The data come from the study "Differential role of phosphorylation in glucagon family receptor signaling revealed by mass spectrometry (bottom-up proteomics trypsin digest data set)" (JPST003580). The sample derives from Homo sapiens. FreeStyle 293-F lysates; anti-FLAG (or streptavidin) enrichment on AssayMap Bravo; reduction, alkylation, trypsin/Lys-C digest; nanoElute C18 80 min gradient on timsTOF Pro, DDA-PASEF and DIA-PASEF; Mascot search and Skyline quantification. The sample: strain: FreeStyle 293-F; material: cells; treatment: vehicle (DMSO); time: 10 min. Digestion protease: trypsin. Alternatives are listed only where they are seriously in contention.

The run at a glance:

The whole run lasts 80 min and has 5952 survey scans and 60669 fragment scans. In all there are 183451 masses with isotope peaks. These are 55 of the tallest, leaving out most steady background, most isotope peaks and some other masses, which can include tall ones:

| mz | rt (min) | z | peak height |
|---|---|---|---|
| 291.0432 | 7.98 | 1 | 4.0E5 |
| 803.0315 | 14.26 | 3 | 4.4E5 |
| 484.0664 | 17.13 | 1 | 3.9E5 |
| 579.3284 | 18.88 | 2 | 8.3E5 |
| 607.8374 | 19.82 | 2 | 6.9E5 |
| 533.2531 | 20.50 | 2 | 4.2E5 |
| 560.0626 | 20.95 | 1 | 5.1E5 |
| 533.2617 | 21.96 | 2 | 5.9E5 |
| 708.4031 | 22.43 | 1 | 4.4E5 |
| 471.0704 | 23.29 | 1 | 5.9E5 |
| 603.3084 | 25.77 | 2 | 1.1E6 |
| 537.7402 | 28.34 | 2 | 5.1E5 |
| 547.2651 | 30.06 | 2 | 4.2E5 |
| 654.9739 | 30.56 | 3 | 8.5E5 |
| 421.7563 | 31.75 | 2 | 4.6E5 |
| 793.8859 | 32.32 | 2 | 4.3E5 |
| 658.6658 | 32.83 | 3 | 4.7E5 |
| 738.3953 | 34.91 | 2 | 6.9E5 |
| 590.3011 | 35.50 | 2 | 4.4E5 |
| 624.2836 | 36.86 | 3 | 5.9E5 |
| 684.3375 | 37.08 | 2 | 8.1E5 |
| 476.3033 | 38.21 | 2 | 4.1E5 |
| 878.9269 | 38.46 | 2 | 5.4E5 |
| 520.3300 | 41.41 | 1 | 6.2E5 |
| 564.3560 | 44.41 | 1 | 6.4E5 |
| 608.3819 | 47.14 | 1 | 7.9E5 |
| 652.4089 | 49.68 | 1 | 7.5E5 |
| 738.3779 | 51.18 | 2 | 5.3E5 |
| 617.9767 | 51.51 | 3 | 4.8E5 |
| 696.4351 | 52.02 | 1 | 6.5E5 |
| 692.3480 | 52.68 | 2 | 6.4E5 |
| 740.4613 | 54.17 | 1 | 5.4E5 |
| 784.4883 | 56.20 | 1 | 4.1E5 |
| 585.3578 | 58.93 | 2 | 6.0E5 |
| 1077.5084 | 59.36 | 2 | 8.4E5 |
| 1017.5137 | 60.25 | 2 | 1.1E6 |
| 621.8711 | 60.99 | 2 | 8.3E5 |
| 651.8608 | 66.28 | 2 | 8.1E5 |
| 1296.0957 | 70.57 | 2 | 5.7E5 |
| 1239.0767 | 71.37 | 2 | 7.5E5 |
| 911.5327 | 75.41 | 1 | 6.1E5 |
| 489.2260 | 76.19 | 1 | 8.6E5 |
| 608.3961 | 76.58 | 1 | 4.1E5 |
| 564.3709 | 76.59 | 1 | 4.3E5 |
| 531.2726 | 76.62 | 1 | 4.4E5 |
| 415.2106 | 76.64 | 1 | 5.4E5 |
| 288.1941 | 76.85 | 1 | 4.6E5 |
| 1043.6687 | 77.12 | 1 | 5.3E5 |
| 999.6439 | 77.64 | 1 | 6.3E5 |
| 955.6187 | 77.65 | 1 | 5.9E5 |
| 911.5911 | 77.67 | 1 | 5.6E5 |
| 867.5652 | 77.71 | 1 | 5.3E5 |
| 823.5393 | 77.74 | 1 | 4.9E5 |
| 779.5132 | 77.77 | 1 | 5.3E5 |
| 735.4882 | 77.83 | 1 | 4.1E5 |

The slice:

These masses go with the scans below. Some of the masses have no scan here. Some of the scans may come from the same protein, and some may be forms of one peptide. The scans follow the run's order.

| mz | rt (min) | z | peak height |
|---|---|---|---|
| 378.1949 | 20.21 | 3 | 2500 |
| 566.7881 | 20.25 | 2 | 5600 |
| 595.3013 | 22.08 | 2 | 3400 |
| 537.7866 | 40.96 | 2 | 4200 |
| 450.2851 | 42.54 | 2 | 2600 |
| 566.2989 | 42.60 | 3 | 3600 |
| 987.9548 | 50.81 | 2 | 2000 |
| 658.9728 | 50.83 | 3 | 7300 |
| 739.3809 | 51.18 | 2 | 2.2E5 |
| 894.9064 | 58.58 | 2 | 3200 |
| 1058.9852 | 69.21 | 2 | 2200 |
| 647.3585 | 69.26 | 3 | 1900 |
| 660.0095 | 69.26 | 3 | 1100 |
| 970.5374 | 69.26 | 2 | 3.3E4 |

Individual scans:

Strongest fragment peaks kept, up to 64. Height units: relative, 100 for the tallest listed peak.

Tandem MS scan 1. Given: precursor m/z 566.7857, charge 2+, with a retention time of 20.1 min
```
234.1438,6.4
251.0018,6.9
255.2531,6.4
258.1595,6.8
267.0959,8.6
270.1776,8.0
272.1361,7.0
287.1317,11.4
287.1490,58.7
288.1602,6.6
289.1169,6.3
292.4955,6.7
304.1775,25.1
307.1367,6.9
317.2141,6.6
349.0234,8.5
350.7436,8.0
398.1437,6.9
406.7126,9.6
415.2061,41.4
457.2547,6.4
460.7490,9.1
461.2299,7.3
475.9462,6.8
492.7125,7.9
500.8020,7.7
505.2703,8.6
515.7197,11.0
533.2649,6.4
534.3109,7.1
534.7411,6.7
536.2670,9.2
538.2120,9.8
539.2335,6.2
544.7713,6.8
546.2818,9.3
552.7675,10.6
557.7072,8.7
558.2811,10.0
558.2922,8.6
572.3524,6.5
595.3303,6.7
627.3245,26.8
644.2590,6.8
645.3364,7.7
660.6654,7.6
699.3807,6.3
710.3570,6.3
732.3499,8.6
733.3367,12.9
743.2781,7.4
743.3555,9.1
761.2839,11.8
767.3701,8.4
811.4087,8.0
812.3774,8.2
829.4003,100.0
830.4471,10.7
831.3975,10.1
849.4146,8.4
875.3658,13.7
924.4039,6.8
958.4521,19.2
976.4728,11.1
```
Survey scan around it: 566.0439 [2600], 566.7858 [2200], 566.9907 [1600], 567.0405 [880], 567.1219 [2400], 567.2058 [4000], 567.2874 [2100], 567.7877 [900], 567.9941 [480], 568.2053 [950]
Peptide candidates:
- FRPPETTER (98%)
From: Importin-9 (IPO9, Q96P70)
Fragment annotation: y2-NH3 = 287.1317, b2-NH3 = 287.1490, b2 = 304.1775, b7++ = 415.2061, p-NH3++ = 558.2811, b5 = 627.3245, b6-H2O = 710.3570, y6 = 732.3499, b7-H2O = 811.4087, y7-NH3 = 812.3774, y7 = 829.4003, b8 = 958.4521

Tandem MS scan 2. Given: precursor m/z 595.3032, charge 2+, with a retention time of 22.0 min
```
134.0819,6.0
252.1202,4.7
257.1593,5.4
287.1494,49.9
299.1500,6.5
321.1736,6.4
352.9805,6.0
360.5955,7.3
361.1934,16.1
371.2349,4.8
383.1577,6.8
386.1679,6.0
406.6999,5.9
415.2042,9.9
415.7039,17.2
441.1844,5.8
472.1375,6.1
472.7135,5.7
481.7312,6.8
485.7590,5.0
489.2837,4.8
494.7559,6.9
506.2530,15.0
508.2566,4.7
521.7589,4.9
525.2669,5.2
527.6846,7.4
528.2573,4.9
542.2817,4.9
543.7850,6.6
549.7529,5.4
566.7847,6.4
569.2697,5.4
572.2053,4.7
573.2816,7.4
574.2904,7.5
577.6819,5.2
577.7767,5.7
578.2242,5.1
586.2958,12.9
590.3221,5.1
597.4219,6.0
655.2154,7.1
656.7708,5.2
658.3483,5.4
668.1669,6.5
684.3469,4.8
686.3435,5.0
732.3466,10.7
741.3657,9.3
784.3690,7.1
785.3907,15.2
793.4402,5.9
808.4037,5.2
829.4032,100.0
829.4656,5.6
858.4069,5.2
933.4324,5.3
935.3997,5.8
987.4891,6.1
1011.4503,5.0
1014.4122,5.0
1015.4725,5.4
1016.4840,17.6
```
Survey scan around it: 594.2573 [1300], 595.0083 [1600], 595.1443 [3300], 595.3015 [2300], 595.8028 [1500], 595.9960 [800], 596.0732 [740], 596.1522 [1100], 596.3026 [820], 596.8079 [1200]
Peptide candidates:
- [Carbamidomethyl]-FRPPETTER (40%)
- other (60%)
From: Importin-9 (IPO9, Q96P70), if the peptide is right
Fragment annotation: b2 = 361.1934, y7++ = 415.2042, y4 = 506.2530, p-H2O++ = 586.2958, b5 = 684.3469, y6 = 732.3466, b6 = 785.3907, y7 = 829.4032, a8 = 987.4891, b8 = 1015.4725

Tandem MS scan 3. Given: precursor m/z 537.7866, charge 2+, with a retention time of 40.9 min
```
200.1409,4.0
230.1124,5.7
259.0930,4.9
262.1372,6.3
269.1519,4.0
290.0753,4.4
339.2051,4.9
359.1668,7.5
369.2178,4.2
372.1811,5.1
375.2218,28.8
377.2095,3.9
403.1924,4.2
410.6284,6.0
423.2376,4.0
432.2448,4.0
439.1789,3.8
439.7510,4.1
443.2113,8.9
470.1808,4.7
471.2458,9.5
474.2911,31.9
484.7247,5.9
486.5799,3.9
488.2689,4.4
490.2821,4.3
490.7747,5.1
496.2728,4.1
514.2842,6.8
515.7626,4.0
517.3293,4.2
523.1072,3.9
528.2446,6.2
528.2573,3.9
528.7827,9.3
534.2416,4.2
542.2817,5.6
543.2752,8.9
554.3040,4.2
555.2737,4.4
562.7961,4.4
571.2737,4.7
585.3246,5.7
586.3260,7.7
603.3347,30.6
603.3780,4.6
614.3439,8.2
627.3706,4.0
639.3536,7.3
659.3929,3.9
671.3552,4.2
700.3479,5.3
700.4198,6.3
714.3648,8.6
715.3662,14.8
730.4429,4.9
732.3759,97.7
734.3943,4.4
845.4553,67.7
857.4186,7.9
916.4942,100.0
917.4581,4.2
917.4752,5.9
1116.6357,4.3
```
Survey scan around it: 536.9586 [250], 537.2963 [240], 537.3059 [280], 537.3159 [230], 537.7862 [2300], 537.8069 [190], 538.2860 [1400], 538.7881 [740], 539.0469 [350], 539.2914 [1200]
Peptide candidates:
- SAALEEVLDK (99%)
From: Exportin-4 (XPO4, Q9C0E2)
Fragment annotation: b3 = 230.1124, int EE = 259.0930, y2 = 262.1372, y3 = 375.2218, y7++ = 423.2376, int ALEE = 443.2113, int LEEV = 471.2458, y4 = 474.2911, p-H2O++ = 528.7827, y5-H2O = 585.3246, y5 = 603.3347, b7 = 700.3479, y6-H2O = 714.3648, y6 = 732.3759, y7 = 845.4553, y8 = 916.4942

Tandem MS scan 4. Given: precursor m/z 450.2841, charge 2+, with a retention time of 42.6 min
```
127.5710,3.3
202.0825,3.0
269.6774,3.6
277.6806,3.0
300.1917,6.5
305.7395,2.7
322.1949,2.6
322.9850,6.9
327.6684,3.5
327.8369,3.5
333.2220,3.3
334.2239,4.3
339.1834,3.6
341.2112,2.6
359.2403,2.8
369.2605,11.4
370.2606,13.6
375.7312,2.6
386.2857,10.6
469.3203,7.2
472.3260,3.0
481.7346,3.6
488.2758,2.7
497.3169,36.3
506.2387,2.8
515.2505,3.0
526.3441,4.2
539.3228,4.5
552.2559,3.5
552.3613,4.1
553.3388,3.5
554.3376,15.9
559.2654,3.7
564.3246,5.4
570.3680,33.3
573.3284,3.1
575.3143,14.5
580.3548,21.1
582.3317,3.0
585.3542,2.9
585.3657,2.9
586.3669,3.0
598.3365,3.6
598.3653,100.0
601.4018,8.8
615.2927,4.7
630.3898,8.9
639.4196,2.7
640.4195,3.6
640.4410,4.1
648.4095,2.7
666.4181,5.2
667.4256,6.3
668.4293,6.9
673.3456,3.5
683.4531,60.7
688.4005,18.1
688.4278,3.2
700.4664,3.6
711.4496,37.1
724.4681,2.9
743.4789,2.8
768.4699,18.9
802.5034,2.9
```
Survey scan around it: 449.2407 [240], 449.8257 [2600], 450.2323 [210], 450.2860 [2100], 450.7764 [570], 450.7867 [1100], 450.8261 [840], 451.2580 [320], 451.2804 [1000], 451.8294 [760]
Peptide candidates:
- RVLQTIGI (99%)
From: Importin-9 (IPO9, Q96P70)
Fragment annotation: b3 = 369.2605, b7-H2O++ = 375.7312, a4 = 469.3203, b4 = 497.3169, a5 = 570.3680, b5-H2O = 580.3548, b5 = 598.3653, a6 = 683.4531, b6 = 711.4496, b7 = 768.4699

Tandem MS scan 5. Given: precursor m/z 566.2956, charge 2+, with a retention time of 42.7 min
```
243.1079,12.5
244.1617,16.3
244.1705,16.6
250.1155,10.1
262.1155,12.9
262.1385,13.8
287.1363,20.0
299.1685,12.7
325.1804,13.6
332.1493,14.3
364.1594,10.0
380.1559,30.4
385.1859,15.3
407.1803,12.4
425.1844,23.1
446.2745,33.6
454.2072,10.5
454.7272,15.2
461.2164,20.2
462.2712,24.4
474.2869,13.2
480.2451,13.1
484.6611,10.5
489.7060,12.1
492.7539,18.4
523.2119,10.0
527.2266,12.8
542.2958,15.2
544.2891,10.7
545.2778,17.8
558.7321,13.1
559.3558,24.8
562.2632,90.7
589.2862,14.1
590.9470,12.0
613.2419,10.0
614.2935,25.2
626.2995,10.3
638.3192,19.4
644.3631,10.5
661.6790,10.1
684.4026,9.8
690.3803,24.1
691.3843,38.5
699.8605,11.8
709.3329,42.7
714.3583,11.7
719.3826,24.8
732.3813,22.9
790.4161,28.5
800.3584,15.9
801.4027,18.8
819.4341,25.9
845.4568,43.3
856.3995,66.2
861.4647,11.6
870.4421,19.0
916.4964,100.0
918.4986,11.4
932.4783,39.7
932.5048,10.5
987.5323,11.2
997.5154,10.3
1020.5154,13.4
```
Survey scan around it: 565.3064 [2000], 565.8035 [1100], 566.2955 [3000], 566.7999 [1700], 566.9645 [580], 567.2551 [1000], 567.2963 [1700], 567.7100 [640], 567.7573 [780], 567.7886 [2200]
Compared with scan 3, the neutral mass is about 57.02 Da heavier. The peaks in common include scan 3's y2, y4, y6, y7 and y8. Moved by the same mass: that scan's b3 to 287.1363.
Peptide candidates:
- [Carbamidomethyl]-SAALEEVLDK (85%)
- other (15%)
From: Exportin-4 (XPO4, Q9C0E2)
Fragment annotation: y2 = 262.1385, b3 = 287.1363, y4 = 474.2869, y6-H2O = 714.3583, y6 = 732.3813, y7 = 845.4568, b8 = 870.4421, y8 = 916.4964, y9 = 987.5323

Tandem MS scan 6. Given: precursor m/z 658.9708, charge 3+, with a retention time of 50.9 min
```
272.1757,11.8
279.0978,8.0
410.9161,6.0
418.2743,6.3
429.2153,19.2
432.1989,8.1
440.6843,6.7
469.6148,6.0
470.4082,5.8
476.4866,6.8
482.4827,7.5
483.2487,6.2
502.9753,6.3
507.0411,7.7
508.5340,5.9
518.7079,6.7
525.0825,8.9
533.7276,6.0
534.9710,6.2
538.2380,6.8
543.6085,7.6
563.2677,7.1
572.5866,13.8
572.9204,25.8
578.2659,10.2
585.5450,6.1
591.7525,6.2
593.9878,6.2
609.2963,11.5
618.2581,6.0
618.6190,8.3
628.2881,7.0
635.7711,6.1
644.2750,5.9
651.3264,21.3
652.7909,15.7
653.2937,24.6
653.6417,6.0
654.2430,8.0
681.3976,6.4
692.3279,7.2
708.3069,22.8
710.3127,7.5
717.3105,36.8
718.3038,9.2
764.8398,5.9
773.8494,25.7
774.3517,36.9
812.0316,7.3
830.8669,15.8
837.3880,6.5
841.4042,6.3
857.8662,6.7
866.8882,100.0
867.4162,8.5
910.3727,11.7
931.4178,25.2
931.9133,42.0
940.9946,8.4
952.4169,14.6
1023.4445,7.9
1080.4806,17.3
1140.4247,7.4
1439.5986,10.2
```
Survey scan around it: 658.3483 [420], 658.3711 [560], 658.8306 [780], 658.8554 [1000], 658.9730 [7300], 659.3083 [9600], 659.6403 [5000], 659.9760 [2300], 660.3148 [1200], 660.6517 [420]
Peptide candidates:
- IEWLESHQDADIEDFK (99%)
From: Endoplasmic reticulum chaperone BiP (HSPA5, P11021)
Fragment annotation: b3 = 429.2153, y4 = 538.2380, y14+++ = 578.2659, y11-NH3++ = 644.2750, y5 = 651.3264, y11++ = 652.7909, p-NH3+++ = 653.2937, y12-H2O++ = 708.3069, y12++ = 717.3105, y13-H2O++ = 764.8398, y13++ = 773.8494, y13++ 13C = 774.3517, y7 = 837.3880, y14++ = 866.8882, y15++ = 931.4178, y15++ 13C = 931.9133, y8 = 952.4169, y9 = 1080.4806

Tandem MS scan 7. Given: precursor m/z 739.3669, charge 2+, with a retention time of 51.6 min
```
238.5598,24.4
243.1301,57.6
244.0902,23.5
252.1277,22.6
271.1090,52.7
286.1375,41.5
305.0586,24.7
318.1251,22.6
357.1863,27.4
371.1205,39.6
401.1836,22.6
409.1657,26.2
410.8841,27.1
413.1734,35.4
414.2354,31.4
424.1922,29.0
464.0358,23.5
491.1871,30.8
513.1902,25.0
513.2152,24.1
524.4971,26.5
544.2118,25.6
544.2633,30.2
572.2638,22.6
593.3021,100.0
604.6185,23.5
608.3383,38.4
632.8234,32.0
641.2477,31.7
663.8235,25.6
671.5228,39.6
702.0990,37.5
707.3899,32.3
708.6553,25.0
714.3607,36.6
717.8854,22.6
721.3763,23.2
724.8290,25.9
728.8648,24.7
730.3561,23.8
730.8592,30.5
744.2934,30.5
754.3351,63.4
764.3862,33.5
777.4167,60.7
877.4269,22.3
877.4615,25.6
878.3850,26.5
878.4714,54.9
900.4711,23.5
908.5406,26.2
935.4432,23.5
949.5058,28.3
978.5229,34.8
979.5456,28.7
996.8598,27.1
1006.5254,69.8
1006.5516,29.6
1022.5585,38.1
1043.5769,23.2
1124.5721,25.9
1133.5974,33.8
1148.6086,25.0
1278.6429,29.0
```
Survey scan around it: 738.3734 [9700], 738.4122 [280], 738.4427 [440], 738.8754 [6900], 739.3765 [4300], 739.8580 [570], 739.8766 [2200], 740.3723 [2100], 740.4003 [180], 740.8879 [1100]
Peptide candidates:
- LENDGATALAEAFR (90%)
From: Ran GTPase-activating protein 1 (RANGAP1, P46060)
Fragment annotation: b2 = 243.1301, int DGA = 244.0902, y5 = 593.3021, p-H2O++ = 730.3561, p-NH3++ = 730.8592, b8-H2O = 754.3351, y7 = 777.4167, y8 = 878.4714, y9 = 949.5058, y10 = 1006.5254

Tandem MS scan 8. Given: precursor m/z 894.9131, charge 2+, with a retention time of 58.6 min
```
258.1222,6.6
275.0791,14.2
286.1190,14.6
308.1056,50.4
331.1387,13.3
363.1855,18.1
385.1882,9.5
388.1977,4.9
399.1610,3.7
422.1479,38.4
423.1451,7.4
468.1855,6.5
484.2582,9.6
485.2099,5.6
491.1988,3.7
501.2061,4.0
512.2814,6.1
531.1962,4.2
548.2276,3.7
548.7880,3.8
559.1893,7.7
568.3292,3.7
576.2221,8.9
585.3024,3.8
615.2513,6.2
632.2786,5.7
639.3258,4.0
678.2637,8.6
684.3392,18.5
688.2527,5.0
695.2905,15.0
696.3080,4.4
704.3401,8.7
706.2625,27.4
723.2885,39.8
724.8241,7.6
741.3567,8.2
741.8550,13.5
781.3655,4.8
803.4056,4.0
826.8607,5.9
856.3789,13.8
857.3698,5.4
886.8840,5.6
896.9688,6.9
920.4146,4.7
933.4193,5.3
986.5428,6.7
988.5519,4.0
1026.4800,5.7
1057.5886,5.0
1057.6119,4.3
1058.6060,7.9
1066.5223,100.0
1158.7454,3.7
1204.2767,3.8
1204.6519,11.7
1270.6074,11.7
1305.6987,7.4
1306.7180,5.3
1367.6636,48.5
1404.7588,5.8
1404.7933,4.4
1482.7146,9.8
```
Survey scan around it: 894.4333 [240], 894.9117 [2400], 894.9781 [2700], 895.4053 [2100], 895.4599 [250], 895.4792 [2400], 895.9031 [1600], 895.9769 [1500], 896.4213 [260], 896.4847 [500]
Peptide candidates:
- FC[Carbamidomethyl]NPGFPIGC[Carbamidomethyl]YITDK (90%)
From: Transmembrane 9 superfamily member 2 (TM9SF2, Q99805)
Fragment annotation: int C[Carbamidomethyl]N = 275.0791, b2 = 308.1056, y3 = 363.1855, b3 = 422.1479, int PGFPI = 512.2814, a5 = 548.2276, b5-NH3 = 559.1893, b5 = 576.2221, y5 = 639.3258, y12++ = 684.3392, a6 = 695.2905, int PIGC[Carbamidomethyl]YI = 704.3401, b6-NH3 = 706.2625, b6 = 723.2885, y13++ = 741.3567, y13++ 13C = 741.8550, y7 = 856.3789, b8 = 933.4193, y9 = 1066.5223, y11 = 1270.6074, y12 = 1367.6636

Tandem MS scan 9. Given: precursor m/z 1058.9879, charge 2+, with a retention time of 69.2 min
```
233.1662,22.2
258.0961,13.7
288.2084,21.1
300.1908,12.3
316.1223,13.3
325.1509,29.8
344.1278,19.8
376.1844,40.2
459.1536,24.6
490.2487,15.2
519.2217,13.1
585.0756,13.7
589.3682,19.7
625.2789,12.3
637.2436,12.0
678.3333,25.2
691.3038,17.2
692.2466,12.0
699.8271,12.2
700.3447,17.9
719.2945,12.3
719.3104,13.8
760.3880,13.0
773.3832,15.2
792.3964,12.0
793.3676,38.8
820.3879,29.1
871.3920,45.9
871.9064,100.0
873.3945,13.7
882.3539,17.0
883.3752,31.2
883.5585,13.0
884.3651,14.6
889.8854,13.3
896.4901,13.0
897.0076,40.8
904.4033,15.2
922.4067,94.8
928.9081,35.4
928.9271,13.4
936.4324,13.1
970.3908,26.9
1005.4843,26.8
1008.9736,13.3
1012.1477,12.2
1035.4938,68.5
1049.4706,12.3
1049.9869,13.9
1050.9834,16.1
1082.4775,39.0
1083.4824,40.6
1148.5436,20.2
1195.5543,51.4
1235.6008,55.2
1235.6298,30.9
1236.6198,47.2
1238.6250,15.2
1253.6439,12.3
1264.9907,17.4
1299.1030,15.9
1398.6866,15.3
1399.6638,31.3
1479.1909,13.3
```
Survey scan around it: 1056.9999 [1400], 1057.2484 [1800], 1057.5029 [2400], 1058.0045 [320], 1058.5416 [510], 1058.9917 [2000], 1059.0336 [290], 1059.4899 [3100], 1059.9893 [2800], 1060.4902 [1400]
Peptide candidates:
- FLDPDMYSLLEDSTSDLR (99%)
From: GPN-loop GTPase 3 (GPN3, Q9UHW5)
Fragment annotation: a2 = 233.1662, y2 = 288.2084, int PDM = 344.1278, b3 = 376.1844, int DPDM = 459.1536, y6 = 678.3333, a6 = 691.3038, y12++ = 699.8271, b6 = 719.3104, y7 = 793.3676, y15++ = 871.3920, b7 = 882.3539, y8-H2O = 904.4033, y8 = 922.4067, y16++ = 928.9081, y9 = 1035.4938, p-H2O++ = 1049.9869, b9 = 1082.4775, b9 13C = 1083.4824, b10 = 1195.5543, y11 = 1235.6008, y12 = 1398.6866

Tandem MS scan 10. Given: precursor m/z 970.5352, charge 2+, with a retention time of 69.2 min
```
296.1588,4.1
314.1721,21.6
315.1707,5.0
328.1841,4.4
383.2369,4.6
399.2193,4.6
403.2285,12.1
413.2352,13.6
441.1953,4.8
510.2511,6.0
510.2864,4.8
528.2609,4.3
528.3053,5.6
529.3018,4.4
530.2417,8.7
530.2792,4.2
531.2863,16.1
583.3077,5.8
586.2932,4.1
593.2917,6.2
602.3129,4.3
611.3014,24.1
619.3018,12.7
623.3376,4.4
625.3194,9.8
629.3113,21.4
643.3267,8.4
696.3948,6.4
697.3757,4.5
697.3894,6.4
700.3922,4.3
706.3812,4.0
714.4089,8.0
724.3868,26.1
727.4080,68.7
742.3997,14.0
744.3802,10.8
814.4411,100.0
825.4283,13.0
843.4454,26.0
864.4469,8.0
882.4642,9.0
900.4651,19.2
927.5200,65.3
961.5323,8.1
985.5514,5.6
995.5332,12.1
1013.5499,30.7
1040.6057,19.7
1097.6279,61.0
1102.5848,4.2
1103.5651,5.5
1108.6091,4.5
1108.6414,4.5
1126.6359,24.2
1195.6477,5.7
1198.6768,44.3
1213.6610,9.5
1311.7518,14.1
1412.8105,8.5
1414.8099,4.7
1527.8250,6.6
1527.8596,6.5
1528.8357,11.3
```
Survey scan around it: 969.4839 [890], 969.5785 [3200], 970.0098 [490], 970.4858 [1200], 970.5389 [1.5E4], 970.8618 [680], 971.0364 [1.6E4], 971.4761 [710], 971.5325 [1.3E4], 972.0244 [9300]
Peptide candidates:
- EALVDTLTGILSPVQEVR (99%)
From: Importin-9 (IPO9, Q96P70)
Fragment annotation: b3-H2O = 296.1588, b3 = 314.1721, int LVD = 328.1841, int ALVD = 399.2193, y3 = 403.2285, b4 = 413.2352, b5-H2O = 510.2511, b5 = 528.2609, y4 = 531.2863, b6-H2O = 611.3014, b6 = 629.3113, b7-H2O = 724.3868, y6 = 727.4080, b7 = 742.3997, y7 = 814.4411, b8-H2O = 825.4283, b8 = 843.4454, b9-H2O = 882.4642, b9 = 900.4651, y8 = 927.5200, p-H2O++ = 961.5323, a10 = 985.5514, b10-H2O = 995.5332, b10 = 1013.5499, y9 = 1040.6057, y10 = 1097.6279, b11-H2O = 1108.6091, b11 = 1126.6359, b12-H2O = 1195.6477, y11 = 1198.6768, b12 = 1213.6610, y12 = 1311.7518, y13 = 1412.8105, y14 = 1527.8250, y14 13C = 1528.8357

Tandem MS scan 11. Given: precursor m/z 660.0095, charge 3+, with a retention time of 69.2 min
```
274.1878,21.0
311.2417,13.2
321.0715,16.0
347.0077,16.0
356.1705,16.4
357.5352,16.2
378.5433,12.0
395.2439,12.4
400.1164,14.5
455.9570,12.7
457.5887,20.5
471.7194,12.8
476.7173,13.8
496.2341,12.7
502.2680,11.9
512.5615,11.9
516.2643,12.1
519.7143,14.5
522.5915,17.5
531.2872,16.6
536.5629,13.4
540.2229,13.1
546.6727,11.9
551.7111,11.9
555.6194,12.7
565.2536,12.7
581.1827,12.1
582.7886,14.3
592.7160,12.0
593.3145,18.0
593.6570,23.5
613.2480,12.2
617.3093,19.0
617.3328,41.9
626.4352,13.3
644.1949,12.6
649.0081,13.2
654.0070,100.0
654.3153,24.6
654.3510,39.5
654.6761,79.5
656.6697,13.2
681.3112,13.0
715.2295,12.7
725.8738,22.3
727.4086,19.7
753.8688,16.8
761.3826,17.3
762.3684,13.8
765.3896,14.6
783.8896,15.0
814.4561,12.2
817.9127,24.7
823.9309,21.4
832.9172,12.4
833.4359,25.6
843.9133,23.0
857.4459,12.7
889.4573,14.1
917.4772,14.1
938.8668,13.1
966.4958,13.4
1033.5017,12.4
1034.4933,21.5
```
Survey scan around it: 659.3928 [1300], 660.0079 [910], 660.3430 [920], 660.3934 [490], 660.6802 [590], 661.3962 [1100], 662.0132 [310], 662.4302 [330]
Peptide candidates:
- EALVDTLTGILSPVQEVR and a calcium ion in place of two protons (+37.947 Da), position not fixed by the fragments (35%)
- other (65%)
From: Importin-9 (IPO9, Q96P70), if the peptide is right
Fragment annotation: y2 = 274.1878, y4 = 531.2872, y15+++ = 555.6194, y16+++ = 593.3145, p-H2O+++ = 654.0070, y6 = 727.4086, y7 = 814.4561, y15-H2O++ = 823.9309, y15++ = 832.9172, y16++ = 889.4573, b10-H2O = 1033.5017

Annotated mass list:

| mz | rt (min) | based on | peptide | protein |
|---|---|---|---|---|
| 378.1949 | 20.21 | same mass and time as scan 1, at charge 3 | FRPPETTER | IPO9 |
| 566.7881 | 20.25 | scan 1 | FRPPETTER | IPO9 |
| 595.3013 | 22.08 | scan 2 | [Carbamidomethyl]-FRPPETTER (only a guess) | IPO9, if the peptide is right |
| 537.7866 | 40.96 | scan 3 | SAALEEVLDK | XPO4 |
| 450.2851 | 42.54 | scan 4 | RVLQTIGI | IPO9 |
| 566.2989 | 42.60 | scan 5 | [Carbamidomethyl]-SAALEEVLDK | XPO4 |
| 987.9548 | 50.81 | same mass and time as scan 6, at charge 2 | IEWLESHQDADIEDFK | HSPA5 |
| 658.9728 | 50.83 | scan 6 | IEWLESHQDADIEDFK | HSPA5 |
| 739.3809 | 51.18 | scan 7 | LENDGATALAEAFR | RANGAP1 |
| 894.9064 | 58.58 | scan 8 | FC[Carbamidomethyl]NPGFPIGC[Carbamidomethyl]YITDK | TM9SF2 |
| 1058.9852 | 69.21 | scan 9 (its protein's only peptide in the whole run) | FLDPDMYSLLEDSTSDLR | GPN3 (rests on one peptide) |
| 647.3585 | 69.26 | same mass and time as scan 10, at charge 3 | EALVDTLTGILSPVQEVR | IPO9 |
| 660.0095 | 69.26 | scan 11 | EALVDTLTGILSPVQEVR + a calcium ion in place of two protons (+37.947 Da) (site open) (only a guess) | IPO9, if the peptide is right |
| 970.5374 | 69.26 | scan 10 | EALVDTLTGILSPVQEVR | IPO9 |

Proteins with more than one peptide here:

- Scans 1, 4 and 10: 3 peptides of Importin-9 (IPO9, Q96P70). These scans cover residues 23-40, 96-104 and 1034-1041 of its 1041 residues. Scans 2 and 11 may belong here too.